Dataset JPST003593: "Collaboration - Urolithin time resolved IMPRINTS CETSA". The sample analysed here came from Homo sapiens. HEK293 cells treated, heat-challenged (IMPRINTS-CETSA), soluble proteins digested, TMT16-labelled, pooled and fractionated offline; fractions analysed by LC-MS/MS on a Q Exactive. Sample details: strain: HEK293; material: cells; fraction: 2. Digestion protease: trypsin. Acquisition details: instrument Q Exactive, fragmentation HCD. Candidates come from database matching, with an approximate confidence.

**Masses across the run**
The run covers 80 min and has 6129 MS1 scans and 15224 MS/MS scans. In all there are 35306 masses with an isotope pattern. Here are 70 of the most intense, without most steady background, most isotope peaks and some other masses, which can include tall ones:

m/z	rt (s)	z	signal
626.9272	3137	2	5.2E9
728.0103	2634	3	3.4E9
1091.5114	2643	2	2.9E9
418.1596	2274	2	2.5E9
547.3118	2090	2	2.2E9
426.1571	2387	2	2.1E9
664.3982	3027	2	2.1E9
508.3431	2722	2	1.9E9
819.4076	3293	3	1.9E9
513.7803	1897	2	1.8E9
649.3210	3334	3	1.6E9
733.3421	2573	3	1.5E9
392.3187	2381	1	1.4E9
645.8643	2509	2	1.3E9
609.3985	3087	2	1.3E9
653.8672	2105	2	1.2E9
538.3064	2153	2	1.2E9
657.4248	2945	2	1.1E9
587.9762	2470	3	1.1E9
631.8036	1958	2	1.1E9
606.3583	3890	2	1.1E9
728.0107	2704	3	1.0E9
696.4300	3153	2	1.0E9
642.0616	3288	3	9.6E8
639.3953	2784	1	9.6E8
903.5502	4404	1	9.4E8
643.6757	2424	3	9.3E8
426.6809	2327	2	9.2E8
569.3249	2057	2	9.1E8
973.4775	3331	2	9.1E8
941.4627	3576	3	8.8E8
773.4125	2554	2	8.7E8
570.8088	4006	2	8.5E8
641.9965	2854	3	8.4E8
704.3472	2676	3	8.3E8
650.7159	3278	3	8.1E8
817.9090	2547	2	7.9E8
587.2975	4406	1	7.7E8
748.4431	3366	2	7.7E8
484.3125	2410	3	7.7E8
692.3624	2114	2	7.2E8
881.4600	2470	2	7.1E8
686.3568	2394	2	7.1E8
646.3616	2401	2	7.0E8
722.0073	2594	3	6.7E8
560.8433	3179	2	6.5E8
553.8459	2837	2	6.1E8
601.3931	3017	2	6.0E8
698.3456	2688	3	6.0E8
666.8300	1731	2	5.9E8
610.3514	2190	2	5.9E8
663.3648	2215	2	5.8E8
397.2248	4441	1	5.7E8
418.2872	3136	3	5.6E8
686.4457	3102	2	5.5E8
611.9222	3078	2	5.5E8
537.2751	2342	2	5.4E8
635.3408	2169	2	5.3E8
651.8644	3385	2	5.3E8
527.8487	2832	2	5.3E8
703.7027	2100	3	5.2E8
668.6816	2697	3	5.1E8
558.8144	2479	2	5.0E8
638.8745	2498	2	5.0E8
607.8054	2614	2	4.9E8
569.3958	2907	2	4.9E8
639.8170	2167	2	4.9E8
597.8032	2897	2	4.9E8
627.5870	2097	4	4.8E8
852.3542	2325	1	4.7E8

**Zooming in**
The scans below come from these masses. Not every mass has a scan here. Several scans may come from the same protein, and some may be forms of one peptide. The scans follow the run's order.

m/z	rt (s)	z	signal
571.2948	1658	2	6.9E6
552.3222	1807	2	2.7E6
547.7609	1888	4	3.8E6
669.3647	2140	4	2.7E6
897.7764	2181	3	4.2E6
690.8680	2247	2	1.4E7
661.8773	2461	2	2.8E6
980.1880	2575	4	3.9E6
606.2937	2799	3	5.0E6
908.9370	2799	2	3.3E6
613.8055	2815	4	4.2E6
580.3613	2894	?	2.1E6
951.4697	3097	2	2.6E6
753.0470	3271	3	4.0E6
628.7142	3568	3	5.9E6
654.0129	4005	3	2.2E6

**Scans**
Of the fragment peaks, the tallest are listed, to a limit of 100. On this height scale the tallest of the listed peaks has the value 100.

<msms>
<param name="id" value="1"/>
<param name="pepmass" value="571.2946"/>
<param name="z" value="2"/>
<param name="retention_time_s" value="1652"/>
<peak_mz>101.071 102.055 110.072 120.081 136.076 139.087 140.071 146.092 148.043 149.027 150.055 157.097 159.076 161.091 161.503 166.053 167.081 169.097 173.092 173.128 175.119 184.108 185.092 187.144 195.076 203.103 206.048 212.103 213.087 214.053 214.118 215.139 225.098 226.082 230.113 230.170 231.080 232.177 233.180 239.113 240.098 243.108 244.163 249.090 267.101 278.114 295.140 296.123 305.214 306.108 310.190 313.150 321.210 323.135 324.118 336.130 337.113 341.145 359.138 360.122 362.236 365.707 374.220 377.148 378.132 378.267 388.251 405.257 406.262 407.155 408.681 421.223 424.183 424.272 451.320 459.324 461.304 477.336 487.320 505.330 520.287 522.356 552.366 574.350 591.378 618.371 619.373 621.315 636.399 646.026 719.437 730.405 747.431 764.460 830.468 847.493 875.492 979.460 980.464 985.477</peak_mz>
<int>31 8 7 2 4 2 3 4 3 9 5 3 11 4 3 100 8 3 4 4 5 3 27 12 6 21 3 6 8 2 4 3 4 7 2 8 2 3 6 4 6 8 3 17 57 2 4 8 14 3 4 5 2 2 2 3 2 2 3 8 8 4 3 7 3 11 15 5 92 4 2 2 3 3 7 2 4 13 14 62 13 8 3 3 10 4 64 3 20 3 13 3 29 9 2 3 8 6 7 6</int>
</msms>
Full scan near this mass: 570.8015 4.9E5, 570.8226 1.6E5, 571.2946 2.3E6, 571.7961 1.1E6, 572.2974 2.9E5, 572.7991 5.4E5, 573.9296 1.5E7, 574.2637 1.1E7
Best match: [TMTpro]-TVNQQTM[Oxidation] [confident]
Source protein: Protein PRRC2C (PRRC2C, Q9Y520)
Fragment matches: y(1) at 166.053, b(1) at 406.262, b(3) at 619.373, b(2) at 505.330, y(2) at 267.101, imm Q at 101.071, b(4) at 747.431, y(2)-CH4SO at 203.103, y(2)-H2O at 249.090, b(2)-H2O at 487.320, tag ion at 305.214, a(2) at 477.336, a(4) at 719.437, a(1) at 378.267, a(3) at 591.378, int NQ at 243.108, b(5) at 875.492, y(1)-CH4SO at 102.055, y(3)-H2O at 377.148, int QT-H2O at 212.103, int VN at 214.118, b(4)-NH3 at 730.405, a(5) at 847.493, y(1)-H2O at 148.043, y(3)-NH3 at 378.132, int QT at 230.113

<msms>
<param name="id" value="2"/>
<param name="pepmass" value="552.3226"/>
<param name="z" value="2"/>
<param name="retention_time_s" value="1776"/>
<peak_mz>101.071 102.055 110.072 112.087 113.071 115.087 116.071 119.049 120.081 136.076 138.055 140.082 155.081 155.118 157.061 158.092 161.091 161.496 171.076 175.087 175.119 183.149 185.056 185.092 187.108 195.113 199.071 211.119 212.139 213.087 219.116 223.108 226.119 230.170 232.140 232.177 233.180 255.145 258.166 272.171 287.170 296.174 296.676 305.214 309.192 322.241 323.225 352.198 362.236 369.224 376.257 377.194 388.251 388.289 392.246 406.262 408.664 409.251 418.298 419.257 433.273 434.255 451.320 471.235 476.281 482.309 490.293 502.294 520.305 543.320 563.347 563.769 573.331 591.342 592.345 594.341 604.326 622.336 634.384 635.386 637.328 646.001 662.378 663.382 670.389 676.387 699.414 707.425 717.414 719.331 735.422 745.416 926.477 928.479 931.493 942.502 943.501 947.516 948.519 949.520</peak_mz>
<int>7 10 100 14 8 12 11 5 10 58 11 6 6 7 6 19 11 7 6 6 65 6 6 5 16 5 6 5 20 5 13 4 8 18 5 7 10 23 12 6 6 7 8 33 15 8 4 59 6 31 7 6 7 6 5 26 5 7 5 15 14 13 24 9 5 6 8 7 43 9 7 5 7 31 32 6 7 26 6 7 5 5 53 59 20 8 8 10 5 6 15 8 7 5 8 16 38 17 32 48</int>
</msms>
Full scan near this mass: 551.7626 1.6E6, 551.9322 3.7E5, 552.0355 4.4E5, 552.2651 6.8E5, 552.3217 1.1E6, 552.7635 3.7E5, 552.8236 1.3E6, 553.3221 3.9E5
Best match: [TMTpro]-ESTLPPR [probable]
Source protein: Protein PRRC2C (PRRC2C, Q9Y520)
Fragment matches: y(1) at 175.119, y(3)-NH3 at 352.198, tag ion at 305.214, y(3) at 369.224, b(3) at 622.336, a(1) at 406.262, y(2)-NH3 at 255.145, y(6) at 670.389, y(1)-NH3 at 158.092, b(4) at 735.422, imm R-NH3 at 112.087, b(1) at 434.255, imm E at 102.055, a(4) at 707.425, parent-H2O++ at 543.320, b(3)-H2O at 604.326, y(2) at 272.171, a(3) at 594.341, y(4) at 482.309, b(4)-H2O at 717.414

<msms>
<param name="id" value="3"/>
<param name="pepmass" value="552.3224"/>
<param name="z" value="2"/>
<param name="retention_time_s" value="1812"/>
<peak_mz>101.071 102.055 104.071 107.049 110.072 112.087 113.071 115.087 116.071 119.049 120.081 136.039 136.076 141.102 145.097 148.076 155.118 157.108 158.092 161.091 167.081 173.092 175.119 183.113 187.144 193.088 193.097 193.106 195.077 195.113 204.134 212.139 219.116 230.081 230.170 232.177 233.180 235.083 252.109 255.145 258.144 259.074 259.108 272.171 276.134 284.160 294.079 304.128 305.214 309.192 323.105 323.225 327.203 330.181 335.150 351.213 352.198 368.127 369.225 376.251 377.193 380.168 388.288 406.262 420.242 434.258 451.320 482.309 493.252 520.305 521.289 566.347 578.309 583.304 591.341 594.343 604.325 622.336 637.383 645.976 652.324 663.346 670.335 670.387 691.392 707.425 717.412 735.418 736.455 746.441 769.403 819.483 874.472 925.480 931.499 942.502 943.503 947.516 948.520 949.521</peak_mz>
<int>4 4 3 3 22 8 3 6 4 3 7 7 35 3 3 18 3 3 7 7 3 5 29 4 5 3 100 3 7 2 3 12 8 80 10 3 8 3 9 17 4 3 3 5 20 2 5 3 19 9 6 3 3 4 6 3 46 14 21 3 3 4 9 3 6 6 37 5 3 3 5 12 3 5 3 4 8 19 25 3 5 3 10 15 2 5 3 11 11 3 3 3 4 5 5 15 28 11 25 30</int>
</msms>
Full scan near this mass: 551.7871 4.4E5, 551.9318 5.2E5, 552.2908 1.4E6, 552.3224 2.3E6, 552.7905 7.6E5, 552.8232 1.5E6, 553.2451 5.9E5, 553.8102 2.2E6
Same precursor as scan 2. The peaks in common include that scan's b(1), b(3), b(4), y(1), y(2), y(3), y(4) and y(6).
Best match: [TMTpro]-ESTLPPR [confident]
Source protein: Protein PRRC2C (PRRC2C, Q9Y520)
Fragment matches: y(3)-NH3 at 352.198, y(1) at 175.119, y(3) at 369.225, tag ion at 305.214, b(3) at 622.336, y(2)-NH3 at 255.145, y(6) at 670.387, b(4) at 735.418, b(3)-H2O at 604.325, imm R-NH3 at 112.087, y(1)-NH3 at 158.092, b(1) at 434.258, b(2) at 521.289, a(4) at 707.425, y(4) at 482.309, y(2) at 272.171, imm E at 102.055, a(3) at 594.343, b(4)-H2O at 717.412, a(1) at 406.262, y(1)-H2O at 157.108, y(3)-H2O at 351.213

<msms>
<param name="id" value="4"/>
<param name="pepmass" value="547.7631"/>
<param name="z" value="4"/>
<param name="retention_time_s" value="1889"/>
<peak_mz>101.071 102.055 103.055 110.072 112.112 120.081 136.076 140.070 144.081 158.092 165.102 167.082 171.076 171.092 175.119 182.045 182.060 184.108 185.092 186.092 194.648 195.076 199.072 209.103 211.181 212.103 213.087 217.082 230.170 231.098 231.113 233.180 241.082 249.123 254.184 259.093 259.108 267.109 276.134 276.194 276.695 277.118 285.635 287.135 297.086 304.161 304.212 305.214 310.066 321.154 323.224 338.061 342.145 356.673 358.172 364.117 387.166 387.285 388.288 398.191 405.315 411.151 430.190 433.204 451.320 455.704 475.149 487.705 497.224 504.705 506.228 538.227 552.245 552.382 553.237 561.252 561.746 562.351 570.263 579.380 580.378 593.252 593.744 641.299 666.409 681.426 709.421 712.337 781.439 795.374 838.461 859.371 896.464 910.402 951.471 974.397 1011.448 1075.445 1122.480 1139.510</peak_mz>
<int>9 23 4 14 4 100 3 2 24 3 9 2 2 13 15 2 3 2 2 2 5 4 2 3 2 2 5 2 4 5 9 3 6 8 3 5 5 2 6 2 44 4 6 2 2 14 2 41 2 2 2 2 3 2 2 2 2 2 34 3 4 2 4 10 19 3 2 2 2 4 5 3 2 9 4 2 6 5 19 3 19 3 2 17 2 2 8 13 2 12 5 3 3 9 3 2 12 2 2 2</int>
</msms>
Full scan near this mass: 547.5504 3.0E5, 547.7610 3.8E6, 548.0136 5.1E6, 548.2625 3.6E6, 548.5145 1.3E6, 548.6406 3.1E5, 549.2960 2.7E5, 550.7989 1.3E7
Best match: K[TMTpro]FEEFQTDM[Oxidation]AAHEER [probable]
Source protein: Spectrin alpha chain, non-erythrocytic 1 (SPTAN1, Q13813)
Fragment matches: imm F at 120.081, tag ion at 305.214, imm E at 102.055, y(4) at 570.263, b(2) at 580.378, y(5) at 641.299, y(1) at 175.119, y(2) at 304.161, imm H at 110.072, y(6) at 712.337, y(7)-CH4SO at 795.374, y(9)-CH4SO at 1011.448, y(3) at 433.204, a(2) at 552.382, imm Q at 101.071, y(8)-CH4SO at 910.402, b(3) at 709.421, int EE-H2O at 241.082, int FQ at 276.134, y(4)++ at 285.635, int EE at 259.093, b(4) at 838.461, int EE-CO at 231.098, y(9)-CH4SO++ at 506.228, a(1) at 405.315, y(4)-NH3++ at 277.118, y(4)-NH3 at 553.237, y(7)++ at 430.190, y(7)-CH4SO++ at 398.191, y(9)++ at 538.227, y(1)-NH3 at 158.092, int AH at 209.103, y(8)-CH4SO++ at 455.704, y(10)-H2O++ at 593.252, y(7) at 859.371, y(10)-NH3++ at 593.744, y(6)++ at 356.673, y(9) at 1075.445, y(8) at 974.397, int HE at 267.109, y(5)++ at 321.154, int TD-H2O at 199.072, a(3) at 681.426, int TD at 217.082, int TDM[Oxidation] at 364.117, y(8)++ at 487.705, y(2)-NH3 at 287.135, y(10)-CH4SO at 1139.510

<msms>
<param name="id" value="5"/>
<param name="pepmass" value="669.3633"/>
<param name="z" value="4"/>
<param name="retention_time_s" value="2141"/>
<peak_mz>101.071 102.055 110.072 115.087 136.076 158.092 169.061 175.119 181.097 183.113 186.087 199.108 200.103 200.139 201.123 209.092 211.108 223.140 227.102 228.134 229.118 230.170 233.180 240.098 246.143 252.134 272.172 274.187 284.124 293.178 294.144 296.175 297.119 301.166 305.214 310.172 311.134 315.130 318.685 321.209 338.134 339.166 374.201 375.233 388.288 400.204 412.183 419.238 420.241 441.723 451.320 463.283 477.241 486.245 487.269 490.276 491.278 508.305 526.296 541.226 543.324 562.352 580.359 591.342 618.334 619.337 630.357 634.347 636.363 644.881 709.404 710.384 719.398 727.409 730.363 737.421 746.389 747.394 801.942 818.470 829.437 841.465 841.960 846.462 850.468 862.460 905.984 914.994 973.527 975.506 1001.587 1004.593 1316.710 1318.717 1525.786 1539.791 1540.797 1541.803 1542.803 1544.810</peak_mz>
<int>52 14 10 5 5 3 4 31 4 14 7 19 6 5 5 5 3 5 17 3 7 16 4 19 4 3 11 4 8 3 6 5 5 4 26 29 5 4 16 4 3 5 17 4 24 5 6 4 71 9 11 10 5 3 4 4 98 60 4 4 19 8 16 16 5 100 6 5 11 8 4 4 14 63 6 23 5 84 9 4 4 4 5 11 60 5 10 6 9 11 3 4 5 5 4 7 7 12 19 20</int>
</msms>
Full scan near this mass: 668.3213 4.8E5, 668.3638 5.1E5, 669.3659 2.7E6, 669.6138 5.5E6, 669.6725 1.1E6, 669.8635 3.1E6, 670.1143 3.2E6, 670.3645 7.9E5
Best match: [TMTpro]-DAQQVEPEGQEK[TMTpro]PSPATVR [confident]
Source protein: Protein PRRC2C (PRRC2C, Q9Y520)
Fragment matches: b(3) at 619.337, b(2) at 491.278, b(4) at 747.394, b(1) at 420.241, y(7) at 727.409, y(13)++ at 850.468, imm Q at 101.071, y(1) at 175.119, tag ion at 305.214, y(11)++ at 737.421, y(5) at 543.324, int EP-CO at 199.108, int EP at 227.102, a(3) at 591.342, y(8)++ at 580.359, a(4) at 719.398, int TV-H2O at 183.113, imm E at 102.055, b(6) at 975.506, y(9)-NH3++ at 636.363, b(5) at 846.462, a(2) at 463.283, y(14)-H2O++ at 905.984, int PEGQEK[TMTpro] at 973.527, y(12)++ at 801.942, int EK[TMTpro] at 562.352, y(9)++ at 644.881, int PEG at 284.124, int VE at 229.118, int GQ at 186.087, int PEGQ at 412.183, int AQ at 200.103, y(6) at 630.357, b(4)-NH3 at 730.363, y(14)++ at 914.994, int EP-H2O at 209.092, y(13)-NH3++ at 841.960, int QV-CO at 200.139, int TV at 201.123, int EGQ-H2O at 297.119, y(5)-NH3 at 526.296, y(2) at 274.187, y(13)-H2O++ at 841.465, y(7)-H2O at 709.404, y(3) at 375.233, int PEGQE at 541.226, y(7)-NH3 at 710.384, int EGQ at 315.130, a(5) at 818.470, b(5)-NH3 at 829.437, int VE-H2O at 211.108, y(1)-NH3 at 158.092, int QV at 228.134

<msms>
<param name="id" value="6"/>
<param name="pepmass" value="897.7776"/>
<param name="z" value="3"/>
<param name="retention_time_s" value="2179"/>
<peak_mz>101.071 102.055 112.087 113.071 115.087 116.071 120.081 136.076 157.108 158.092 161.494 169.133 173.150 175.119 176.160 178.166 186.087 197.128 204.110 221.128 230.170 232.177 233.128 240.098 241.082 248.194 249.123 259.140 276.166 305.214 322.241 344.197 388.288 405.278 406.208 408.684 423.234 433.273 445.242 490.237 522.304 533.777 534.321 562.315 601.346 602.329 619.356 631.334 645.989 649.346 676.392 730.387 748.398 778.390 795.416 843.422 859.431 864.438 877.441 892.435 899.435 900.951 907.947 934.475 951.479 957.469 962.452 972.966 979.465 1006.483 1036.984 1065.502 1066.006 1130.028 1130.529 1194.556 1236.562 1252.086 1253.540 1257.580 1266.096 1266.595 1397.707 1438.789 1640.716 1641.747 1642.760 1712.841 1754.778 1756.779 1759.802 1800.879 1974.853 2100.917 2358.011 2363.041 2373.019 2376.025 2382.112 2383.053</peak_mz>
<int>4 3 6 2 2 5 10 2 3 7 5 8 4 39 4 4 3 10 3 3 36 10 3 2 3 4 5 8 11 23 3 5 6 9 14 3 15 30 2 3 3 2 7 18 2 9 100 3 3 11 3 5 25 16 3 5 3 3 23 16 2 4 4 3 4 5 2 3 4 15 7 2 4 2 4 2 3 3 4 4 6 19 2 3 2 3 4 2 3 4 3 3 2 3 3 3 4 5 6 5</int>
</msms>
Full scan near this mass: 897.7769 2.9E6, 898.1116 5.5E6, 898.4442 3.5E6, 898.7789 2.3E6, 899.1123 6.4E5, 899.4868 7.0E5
Best match: [TMTpro]-QESENSC[Carbamidomethyl]NK[TMTpro]EEEPVFTR [confident]
Source protein: Protein PRRC2C (PRRC2C, Q9Y520)
Fragment matches: y(5) at 619.356, y(1) at 175.119, b(1) at 433.273, y(6) at 748.398, tag ion at 305.214, y(7) at 877.441, b(2) at 562.315, b(5) at 892.435, b(4) at 778.390, y(8) at 1006.483, y(3) at 423.234, y(3)-NH3 at 406.208, y(2) at 276.166, b(3) at 649.346, int PV at 197.128, imm F at 120.081, y(5)-NH3 at 602.329, a(1) at 405.278, int PV-CO at 169.133, y(2)-NH3 at 259.140, a(2) at 534.321, y(1)-NH3 at 158.092, b(12)++ at 1036.984, imm R-NH3 at 112.087, y(13)++ at 957.469, y(6)-H2O at 730.387, int PVF at 344.197, b(9)++ at 843.422, int FT at 249.123, y(16)++ isotope at 1130.529, b(10)++ at 907.947, b(8) at 1253.540, b(6) at 979.465, y(15)++ isotope at 1066.006, imm Q at 101.071, y(4) at 522.304, a(5) at 864.438, b(3)-H2O at 631.334, y(7)-H2O at 859.431, y(1)-H2O at 157.108, int FT-CO at 221.128, imm E at 102.055, y(9) at 1438.789, int NK[TMTpro]E at 676.392, y(16)++ at 1130.028, y(5)-H2O at 601.346, y(15)++ at 1065.502, b(10)-NH3++ at 899.435, int PVFT at 445.242

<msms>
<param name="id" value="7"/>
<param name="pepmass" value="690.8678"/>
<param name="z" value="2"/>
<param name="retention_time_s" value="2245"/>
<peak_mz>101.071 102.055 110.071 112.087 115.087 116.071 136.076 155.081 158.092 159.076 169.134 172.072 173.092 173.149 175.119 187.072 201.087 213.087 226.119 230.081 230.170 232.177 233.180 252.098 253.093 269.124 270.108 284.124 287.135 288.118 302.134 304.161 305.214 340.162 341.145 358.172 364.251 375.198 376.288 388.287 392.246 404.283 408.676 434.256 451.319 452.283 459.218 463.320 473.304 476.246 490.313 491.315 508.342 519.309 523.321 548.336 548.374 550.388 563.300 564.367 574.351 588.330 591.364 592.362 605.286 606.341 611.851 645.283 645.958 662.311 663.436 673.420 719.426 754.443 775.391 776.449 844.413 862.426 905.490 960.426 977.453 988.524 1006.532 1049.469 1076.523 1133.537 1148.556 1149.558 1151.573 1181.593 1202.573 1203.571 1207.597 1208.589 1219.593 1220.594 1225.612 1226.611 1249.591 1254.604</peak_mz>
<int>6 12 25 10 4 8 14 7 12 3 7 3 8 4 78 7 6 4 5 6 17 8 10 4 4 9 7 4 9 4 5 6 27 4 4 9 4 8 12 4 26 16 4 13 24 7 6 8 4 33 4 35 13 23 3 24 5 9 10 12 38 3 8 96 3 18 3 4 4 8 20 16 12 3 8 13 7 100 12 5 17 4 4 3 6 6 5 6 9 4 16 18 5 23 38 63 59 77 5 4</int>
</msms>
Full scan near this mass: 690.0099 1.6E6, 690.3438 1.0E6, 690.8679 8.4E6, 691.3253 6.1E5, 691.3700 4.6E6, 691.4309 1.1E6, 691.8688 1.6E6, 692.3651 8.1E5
Best match: [TMTpro]-VN[Deamidated]SLGETAER [confident]
Source protein: Spectrin alpha chain, non-erythrocytic 1 (SPTAN1, Q13813)
Fragment matches: y(8) at 862.426, y(1) at 175.119, a(2) at 491.315, y(4) at 476.246, tag ion at 305.214, b(2) at 519.309, b(3) at 606.341, y(9) at 977.453, b(1) at 404.283, b(5) at 776.449, b(4) at 719.426, a(1) at 376.288, y(1)-NH3 at 158.092, imm E at 102.055, b(6) at 905.490, imm R-NH3 at 112.087, y(3)-NH3 at 358.172, y(2)-NH3 at 287.135, y(7) at 775.391, y(6) at 662.311, y(3) at 375.198, int GET-H2O at 270.108, y(8)-H2O at 844.413, y(4)-NH3 at 459.218, y(2) at 304.161, int ETA at 302.134, y(9)-NH3 at 960.426, y(6)-NH3 at 645.283, int GET at 288.118, int ETA-H2O at 284.124, b(7)-H2O at 988.524, b(7) at 1006.532, y(5) at 605.286, b(3)-H2O at 588.330

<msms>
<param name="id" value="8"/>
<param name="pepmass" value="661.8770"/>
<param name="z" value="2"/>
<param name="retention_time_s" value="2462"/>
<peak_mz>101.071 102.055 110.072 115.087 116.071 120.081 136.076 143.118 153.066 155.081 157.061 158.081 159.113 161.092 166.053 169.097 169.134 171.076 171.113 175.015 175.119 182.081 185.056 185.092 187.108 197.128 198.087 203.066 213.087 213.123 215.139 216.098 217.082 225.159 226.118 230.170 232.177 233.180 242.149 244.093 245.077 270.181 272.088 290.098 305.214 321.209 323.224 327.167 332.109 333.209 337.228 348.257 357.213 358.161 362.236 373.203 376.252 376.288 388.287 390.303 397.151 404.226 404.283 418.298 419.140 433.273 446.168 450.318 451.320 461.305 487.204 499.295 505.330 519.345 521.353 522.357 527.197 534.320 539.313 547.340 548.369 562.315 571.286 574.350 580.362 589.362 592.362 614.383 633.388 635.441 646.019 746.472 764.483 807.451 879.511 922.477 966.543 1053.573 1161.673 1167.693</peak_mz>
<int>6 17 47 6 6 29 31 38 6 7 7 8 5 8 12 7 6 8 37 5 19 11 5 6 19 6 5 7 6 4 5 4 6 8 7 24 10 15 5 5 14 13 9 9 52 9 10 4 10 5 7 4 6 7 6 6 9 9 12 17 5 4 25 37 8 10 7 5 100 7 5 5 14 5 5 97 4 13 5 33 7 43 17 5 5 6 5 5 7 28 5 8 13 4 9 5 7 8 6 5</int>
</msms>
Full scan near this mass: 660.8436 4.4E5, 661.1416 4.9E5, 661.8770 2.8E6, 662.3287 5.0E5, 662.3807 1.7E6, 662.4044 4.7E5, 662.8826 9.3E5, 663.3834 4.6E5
Best match: GLVSSDELAK[TMTpro] [confident]
Source protein: Spectrin alpha chain, non-erythrocytic 1 (SPTAN1, Q13813)
Fragment matches: y(1) at 451.320, y(2) at 522.357, tag ion at 305.214, a(2) at 143.118, b(2) at 171.113, y(3) at 635.441, imm E at 102.055, y(2)-NH3 at 505.330, b(3) at 270.181, y(4) at 764.483, int SDE at 332.109, int SSD at 290.098, int SSD-H2O at 272.088, y(5) at 879.511, y(7) at 1053.573, int SSDE at 419.140, y(4)-H2O at 746.472, int DEL at 358.161, y(6) at 966.543, b(4) at 357.213

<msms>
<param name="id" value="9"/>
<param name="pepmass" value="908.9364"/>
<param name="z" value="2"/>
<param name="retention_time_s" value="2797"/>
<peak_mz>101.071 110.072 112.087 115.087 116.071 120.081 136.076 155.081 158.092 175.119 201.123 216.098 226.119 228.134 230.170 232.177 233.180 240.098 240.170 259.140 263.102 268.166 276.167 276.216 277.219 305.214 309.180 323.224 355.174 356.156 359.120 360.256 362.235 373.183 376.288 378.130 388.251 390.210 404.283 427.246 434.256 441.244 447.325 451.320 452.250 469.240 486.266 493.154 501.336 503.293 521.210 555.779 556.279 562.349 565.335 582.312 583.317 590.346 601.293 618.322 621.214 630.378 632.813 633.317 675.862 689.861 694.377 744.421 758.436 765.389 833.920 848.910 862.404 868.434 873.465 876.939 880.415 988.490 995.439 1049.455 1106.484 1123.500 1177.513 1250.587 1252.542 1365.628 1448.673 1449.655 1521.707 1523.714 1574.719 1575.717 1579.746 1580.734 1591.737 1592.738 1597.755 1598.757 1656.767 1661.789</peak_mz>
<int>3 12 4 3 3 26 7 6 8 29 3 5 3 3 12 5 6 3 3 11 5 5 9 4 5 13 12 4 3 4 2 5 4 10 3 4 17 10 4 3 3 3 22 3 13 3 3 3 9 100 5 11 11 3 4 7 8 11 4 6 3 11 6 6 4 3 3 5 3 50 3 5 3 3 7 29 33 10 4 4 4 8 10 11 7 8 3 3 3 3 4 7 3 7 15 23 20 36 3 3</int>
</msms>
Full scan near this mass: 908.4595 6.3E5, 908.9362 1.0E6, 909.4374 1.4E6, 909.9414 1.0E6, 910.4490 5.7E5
Best match: [TMTpro]-M[Oxidation]IEQDDFDINTR [confident]
Source protein: Bifunctional UDP-N-acetylglucosamine 2-epimerase/N-acetylmannosamine kinase (GNE, Q9Y223)
Fragment matches: y(4) at 503.293, y(6) at 765.389, y(7) at 880.415, parent-CH4SO++ at 876.939, y(1) at 175.119, imm F at 120.081, tag ion at 305.214, b(1) at 452.250, b(3)-CH4SO at 630.378, y(2)-NH3 at 259.140, b(8)-CH4SO at 1250.587, y(3)-NH3 at 373.183, y(3) at 390.210, b(6)-CH4SO at 988.490, y(2) at 276.167, b(2)-CH4SO at 501.336, y(1)-NH3 at 158.092, y(9) at 1123.500, y(11) at 1365.628, y(10) at 1252.542, b(5)-CH4SO at 873.465, y(5) at 618.322, imm R-NH3 at 112.087, int DDF at 378.130, y(5)-NH3 at 601.293, y(8) at 995.439, b(2) at 565.335, y(9)-NH3 at 1106.484, b(3) at 694.377, b(4)-CH4SO at 758.436, imm Q at 101.071, int DDFD at 493.154, b(10)-H2O at 1523.714, y(7)-H2O at 862.404, y(4)-NH3 at 486.266, int QDD at 359.120

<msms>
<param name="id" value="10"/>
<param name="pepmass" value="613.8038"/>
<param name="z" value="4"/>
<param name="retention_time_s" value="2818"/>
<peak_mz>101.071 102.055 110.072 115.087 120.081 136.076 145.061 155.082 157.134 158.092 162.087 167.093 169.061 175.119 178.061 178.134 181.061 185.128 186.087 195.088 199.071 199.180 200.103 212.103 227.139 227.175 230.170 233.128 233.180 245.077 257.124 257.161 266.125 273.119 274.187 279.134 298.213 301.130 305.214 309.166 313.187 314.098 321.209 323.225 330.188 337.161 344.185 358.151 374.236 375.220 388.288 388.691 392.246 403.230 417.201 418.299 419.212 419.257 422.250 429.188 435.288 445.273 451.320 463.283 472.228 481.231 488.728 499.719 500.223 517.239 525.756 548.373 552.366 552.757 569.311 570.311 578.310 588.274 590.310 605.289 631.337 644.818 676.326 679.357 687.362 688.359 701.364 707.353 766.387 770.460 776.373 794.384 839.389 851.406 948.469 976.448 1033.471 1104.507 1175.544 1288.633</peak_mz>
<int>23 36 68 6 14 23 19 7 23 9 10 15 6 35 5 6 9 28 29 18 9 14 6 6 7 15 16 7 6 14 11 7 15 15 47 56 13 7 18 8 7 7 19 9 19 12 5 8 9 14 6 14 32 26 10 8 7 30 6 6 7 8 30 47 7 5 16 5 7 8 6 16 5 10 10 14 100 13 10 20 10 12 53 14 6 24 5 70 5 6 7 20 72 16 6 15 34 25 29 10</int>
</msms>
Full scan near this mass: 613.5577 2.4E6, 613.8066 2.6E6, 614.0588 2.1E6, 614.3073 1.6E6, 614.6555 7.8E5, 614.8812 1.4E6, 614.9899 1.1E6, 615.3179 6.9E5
Best match: [TMTpro]-SADESGQALLAAGHYASDEVR isolated at M+1 [possible]; [TMTpro]-SADESGQ[Deamidated]ALLAAGHYASDEVR [possible]
Source protein: Spectrin alpha chain, non-erythrocytic 1 (SPTAN1, Q13813)
Fragment matches for the leading candidate: b(3) at 578.310, y(7) at 839.389, b(4) at 707.353, imm H at 110.072, y(6) at 676.326, y(2) at 274.187, b(2) at 463.283, imm E at 102.055, y(1) at 175.119, y(9) at 1033.471, b(1) at 392.246, int GQ at 186.087, y(11) at 1175.544, int AL at 185.128, y(3) at 403.230, y(10) at 1104.507, int AL-CO at 157.134, imm Q at 101.071, imm Y at 136.076, b(5) at 794.384, y(5) at 605.289, int SG at 145.061, tag ion at 305.214, int GH at 195.088, y(8)++ at 488.728, b(6) at 851.406, int GH-CO at 167.093, int AGH at 266.125, y(8) at 976.448, int SGQ at 273.119, int LL at 227.175, a(4) at 679.357, int LL-CO at 199.180, int DE at 245.077, y(11)++ at 588.274, int ALL at 298.213, y(12)++ at 644.818, int AAGH at 337.161, int GQA at 257.124, y(10)++ at 552.757, y(12) at 1288.633, y(1)-NH3 at 158.092, int GHY at 358.151, b(2)-H2O at 445.273, y(9)++ at 517.239, a(2) at 435.288, int HY at 301.130, b(5)-H2O at 776.373, y(2)-NH3 at 257.161, int QAL at 313.187, int QA at 200.103, int AGHY at 429.188, y(13)++ at 701.364, a(5) at 766.387

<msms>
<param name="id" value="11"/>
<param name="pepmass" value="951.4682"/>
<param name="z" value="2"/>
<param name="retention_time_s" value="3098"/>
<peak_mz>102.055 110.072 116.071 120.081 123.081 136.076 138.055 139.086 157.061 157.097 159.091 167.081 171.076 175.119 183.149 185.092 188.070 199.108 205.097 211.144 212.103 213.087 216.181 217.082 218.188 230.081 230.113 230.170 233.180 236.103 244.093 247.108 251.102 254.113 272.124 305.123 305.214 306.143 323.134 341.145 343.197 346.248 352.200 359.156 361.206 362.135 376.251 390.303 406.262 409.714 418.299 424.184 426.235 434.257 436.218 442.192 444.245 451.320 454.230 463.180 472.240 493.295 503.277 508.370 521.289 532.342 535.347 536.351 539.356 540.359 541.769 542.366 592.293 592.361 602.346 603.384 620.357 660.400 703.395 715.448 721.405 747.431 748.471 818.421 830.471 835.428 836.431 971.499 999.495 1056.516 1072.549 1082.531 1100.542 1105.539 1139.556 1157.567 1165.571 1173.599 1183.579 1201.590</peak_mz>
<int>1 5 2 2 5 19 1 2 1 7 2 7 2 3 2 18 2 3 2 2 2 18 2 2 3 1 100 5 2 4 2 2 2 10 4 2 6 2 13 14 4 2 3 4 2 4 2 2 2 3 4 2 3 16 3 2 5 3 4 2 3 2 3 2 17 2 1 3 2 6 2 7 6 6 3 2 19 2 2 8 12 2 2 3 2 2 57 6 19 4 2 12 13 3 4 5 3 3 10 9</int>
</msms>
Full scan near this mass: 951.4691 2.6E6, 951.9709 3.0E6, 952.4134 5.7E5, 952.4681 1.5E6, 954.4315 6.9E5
Best match: [TMTpro]-ESVTDYTTPSSSLPN [confident]
Source protein: Protein PRRC2C (PRRC2C, Q9Y520)
Fragment matches: y(2) at 230.113, b(5) at 836.431, b(3) at 620.357, imm Y at 136.076, b(6) at 999.495, y(2)-NH3 at 213.087, int PS at 185.092, b(2) at 521.289, b(1) at 434.257, b(7) at 1100.542, b(4) at 721.405, b(7)-H2O at 1082.531, b(8)-H2O at 1183.579, int PSS-H2O at 254.113, b(8) at 1201.590, int PS-CO at 157.097, int PS-H2O at 167.081, tag ion at 305.214, a(3) at 592.361, a(6) at 971.499, int PSSS at 359.156, int PSS at 272.124, y(3) at 343.197, b(3)-H2O at 602.346, int TP at 199.108, b(5)-H2O at 818.421, a(8) at 1173.599, b(2)-H2O at 503.277, int PSSSL at 472.240, y(2)-H2O at 212.103, a(1) at 406.262, int TD at 217.082, int LP-CO at 183.149, b(4)-H2O at 703.395, a(2) at 493.295, a(7) at 1072.549, int LP at 211.144, imm E at 102.055

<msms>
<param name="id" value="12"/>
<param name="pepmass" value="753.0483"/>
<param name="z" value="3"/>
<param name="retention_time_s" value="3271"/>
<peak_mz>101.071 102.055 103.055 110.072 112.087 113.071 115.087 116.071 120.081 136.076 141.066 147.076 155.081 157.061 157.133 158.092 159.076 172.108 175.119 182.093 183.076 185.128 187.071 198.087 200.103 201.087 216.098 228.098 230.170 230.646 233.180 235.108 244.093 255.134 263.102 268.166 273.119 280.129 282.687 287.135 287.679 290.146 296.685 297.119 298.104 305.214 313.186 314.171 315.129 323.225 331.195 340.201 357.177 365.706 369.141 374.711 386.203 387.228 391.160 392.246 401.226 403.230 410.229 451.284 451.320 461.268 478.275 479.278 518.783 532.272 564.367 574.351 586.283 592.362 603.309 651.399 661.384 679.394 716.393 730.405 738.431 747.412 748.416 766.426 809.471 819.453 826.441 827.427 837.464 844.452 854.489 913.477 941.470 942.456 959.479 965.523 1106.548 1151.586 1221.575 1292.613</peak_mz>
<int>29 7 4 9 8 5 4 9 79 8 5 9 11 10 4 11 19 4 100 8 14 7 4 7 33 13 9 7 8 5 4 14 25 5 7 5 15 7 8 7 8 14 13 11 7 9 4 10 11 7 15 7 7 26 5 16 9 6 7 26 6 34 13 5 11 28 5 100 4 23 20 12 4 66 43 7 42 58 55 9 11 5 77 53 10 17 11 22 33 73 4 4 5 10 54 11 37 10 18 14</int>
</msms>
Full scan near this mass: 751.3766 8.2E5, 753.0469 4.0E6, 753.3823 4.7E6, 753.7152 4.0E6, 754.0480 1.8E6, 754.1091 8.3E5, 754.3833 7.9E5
Best match: [TMTpro]-SSLSSAQADFN[Deamidated]QLAELDR [confident]
Source protein: Spectrin alpha chain, non-erythrocytic 1 (SPTAN1, Q13813)
Fragment matches: b(2) at 479.278, y(1) at 175.119, imm F at 120.081, b(5)-H2O at 748.416, y(7) at 844.452, b(3) at 592.362, b(4) at 679.394, y(6) at 716.393, y(8) at 959.479, b(5) at 766.426, y(5) at 603.309, b(4)-H2O at 661.384, y(9) at 1106.548, y(3) at 403.230, int AQ at 200.103, b(6) at 837.464, imm Q at 101.071, b(2)-H2O at 461.268, b(1) at 392.246, int N[Deamidated]Q at 244.093, y(4) at 532.272, y(7)-NH3 at 827.427, a(3) at 564.367, int SA at 159.076, y(10) at 1221.575, b(6)-H2O at 819.453, y(2)-NH3 at 273.119, y(2) at 290.146, int DF-CO at 235.108, y(11) at 1292.613, int AE-H2O at 183.076, int AE at 201.087, b(3)-H2O at 574.351, a(5) at 738.431, y(1)-NH3 at 158.092, y(7)-H2O at 826.441, int QAD at 315.129, b(7) at 965.523, b(9) at 1151.586, int LAE at 314.171, a(6) at 809.471, y(8)-NH3 at 942.456, y(3)-NH3 at 386.203, tag ion at 305.214, int N[Deamidated]Q-CO at 216.098, imm R-NH3 at 112.087, int FN[Deamidated]Q at 391.160, int LA at 185.128, a(4) at 651.399, int DF at 263.102, int N[Deamidated]QL at 357.177, int SAQ at 287.135, imm E at 102.055, a(2) at 451.284, y(8)-H2O at 941.470, int SA-H2O at 141.066, int LA-CO at 157.133, int AD at 187.071, int QLA at 313.186, int AQ-CO at 172.108, y(5)-NH3 at 586.283

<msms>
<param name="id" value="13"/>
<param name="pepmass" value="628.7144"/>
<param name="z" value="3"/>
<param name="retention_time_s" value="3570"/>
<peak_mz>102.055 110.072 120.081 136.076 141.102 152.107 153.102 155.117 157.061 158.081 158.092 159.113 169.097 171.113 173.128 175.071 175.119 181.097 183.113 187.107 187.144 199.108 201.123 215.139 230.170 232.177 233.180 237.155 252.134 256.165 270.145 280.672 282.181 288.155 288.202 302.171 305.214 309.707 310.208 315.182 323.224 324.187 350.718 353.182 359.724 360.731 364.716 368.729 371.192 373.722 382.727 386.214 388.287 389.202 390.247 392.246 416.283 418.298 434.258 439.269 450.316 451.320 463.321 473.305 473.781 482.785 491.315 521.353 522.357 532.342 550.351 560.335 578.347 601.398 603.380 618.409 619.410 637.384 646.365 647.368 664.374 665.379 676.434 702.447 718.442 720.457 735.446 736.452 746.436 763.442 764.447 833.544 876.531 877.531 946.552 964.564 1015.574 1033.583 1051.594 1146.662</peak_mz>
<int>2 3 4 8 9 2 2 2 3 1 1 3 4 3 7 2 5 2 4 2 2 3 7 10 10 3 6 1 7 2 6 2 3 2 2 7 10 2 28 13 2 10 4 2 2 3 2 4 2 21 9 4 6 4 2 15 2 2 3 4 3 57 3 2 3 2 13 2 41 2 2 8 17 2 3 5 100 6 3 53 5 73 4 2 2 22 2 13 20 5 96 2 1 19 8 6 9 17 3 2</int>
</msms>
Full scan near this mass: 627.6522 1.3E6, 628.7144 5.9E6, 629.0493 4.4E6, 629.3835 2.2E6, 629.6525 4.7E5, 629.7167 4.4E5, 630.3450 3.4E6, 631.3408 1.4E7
Best match: [TMTpro]-SVSSVLSSLTPAK[TMTpro] [confident]
Source protein: Metastasis-associated protein MTA1 (MTA1, Q13330)
Fragment matches: y(3) at 619.410, b(5) at 764.447, b(4) at 665.379, y(1) at 451.320, b(4)-H2O at 647.368, y(2) at 522.357, y(3)++ at 310.208, y(4) at 720.457, b(5)-H2O at 746.436, b(6) at 877.531, b(3) at 578.347, b(8)-H2O at 1033.583, b(1) at 392.246, a(5) at 736.452, b(2) at 491.315, tag ion at 305.214, int LT at 215.139, int PA-CO at 141.102, b(3)-H2O at 560.335, b(7)-H2O at 946.552, int SLT at 302.171, int LS at 201.123, int TPA-H2O at 252.134, int LS-CO at 173.128, b(7) at 964.564, int TPA at 270.145, a(4) at 637.384, int PA at 169.097, int LS-H2O at 183.113, int SSLT at 389.202, int SS-H2O at 157.061, a(2) at 463.321, int TP at 199.108, int TP-CO at 171.113, b(8) at 1051.594, y(4)++ at 360.731, int VS-CO at 159.113, int TP-H2O at 181.097, int LSS at 288.155, int SS at 175.071, y(5) at 833.544, a(3) at 550.351, y(4)-H2O at 702.447, y(3)-H2O at 601.398, int VS at 187.107, int LT-CO at 187.144, b(2)-H2O at 473.305, b(9)-H2O at 1146.662

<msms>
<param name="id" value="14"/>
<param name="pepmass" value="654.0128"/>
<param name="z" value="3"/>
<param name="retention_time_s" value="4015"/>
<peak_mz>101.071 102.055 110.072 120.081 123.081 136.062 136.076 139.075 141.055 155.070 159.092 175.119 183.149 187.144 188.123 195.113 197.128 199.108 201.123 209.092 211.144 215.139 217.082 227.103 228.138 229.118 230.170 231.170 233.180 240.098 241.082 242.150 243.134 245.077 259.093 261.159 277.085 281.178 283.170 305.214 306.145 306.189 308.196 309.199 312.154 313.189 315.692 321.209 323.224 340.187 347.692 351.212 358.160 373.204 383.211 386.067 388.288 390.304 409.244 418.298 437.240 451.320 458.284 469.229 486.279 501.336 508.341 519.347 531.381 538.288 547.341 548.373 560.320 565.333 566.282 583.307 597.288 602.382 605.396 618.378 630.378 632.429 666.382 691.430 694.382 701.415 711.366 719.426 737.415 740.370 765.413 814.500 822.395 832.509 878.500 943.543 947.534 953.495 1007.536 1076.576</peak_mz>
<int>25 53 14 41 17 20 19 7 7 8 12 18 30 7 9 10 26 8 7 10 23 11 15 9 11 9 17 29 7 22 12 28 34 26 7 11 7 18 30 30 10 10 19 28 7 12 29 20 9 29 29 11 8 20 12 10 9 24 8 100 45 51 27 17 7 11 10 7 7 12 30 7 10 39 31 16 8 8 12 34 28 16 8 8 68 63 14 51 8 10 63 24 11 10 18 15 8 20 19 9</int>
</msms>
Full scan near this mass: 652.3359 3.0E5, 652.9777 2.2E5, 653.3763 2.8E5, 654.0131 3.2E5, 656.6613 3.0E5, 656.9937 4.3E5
Best match: [TMTpro]-LM[Oxidation]EALEPPLEEQQI [probable]
Source protein: Chromosome alignment-maintaining phosphoprotein 1 (CHAMP1, Q96JM3)
Fragment matches: b(1) at 418.298, b(3) at 694.382, b(4) at 765.413, b(4)-CH4SO at 701.415, imm E at 102.055, b(2) at 565.333, y(2)-NH3 at 243.134, tag ion at 305.214, b(3)-CH4SO at 630.378, y(2)-H2O at 242.150, imm Q at 101.071, b(5)-CH4SO at 814.500, a(1) at 390.304, y(8) at 953.495, b(6) at 1007.536, b(5) at 878.500, b(6)-CH4SO at 943.543, b(2)-CH4SO at 501.336, a(3) at 666.382, a(4) at 737.415

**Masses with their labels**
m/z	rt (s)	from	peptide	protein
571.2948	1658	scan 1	[TMTpro]-TVNQQTM[Oxidation]	PRRC2C
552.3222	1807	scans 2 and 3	[TMTpro]-ESTLPPR	PRRC2C
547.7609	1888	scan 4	K[TMTpro]FEEFQTDM[Oxidation]AAHEER	SPTAN1
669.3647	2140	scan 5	[TMTpro]-DAQQVEPEGQEK[TMTpro]PSPATVR	PRRC2C
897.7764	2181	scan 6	[TMTpro]-QESENSC[Carbamidomethyl]NK[TMTpro]EEEPVFTR	PRRC2C
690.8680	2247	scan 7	[TMTpro]-VN[Deamidated]SLGETAER	SPTAN1
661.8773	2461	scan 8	GLVSSDELAK[TMTpro]	SPTAN1
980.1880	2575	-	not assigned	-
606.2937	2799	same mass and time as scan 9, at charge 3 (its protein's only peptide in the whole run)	[TMTpro]-M[Oxidation]IEQDDFDINTR	GNE (rests on one peptide)
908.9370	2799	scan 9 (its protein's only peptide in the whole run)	[TMTpro]-M[Oxidation]IEQDDFDINTR	GNE (rests on one peptide)
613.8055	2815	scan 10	[TMTpro]-SADESGQALLAAGHYASDEVR isolated at M+1 (uncertain)	SPTAN1
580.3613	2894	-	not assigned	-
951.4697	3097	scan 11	[TMTpro]-ESVTDYTTPSSSLPN	PRRC2C
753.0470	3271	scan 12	[TMTpro]-SSLSSAQADFN[Deamidated]QLAELDR	SPTAN1
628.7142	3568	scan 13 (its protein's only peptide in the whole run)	[TMTpro]-SVSSVLSSLTPAK[TMTpro]	MTA1 (rests on one peptide)
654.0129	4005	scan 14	[TMTpro]-LM[Oxidation]EALEPPLEEQQI	CHAMP1

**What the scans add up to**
- Scans 1, 2, 3, 5, 6 and 11: 5 peptides of Protein PRRC2C (PRRC2C, Q9Y520). These scans cover residues 614-630, 1121-1127, 1162-1168, 2130-2148 and 2185-2199 of its 2896 residues.
- Scans 4, 7, 8, 10 and 12: 5 peptides of Spectrin alpha chain, non-erythrocytic 1 (SPTAN1, Q13813). These scans cover residues 190-204, 419-439, 1289-1298, 1360-1369 and 2138-2155 of its 2472 residues.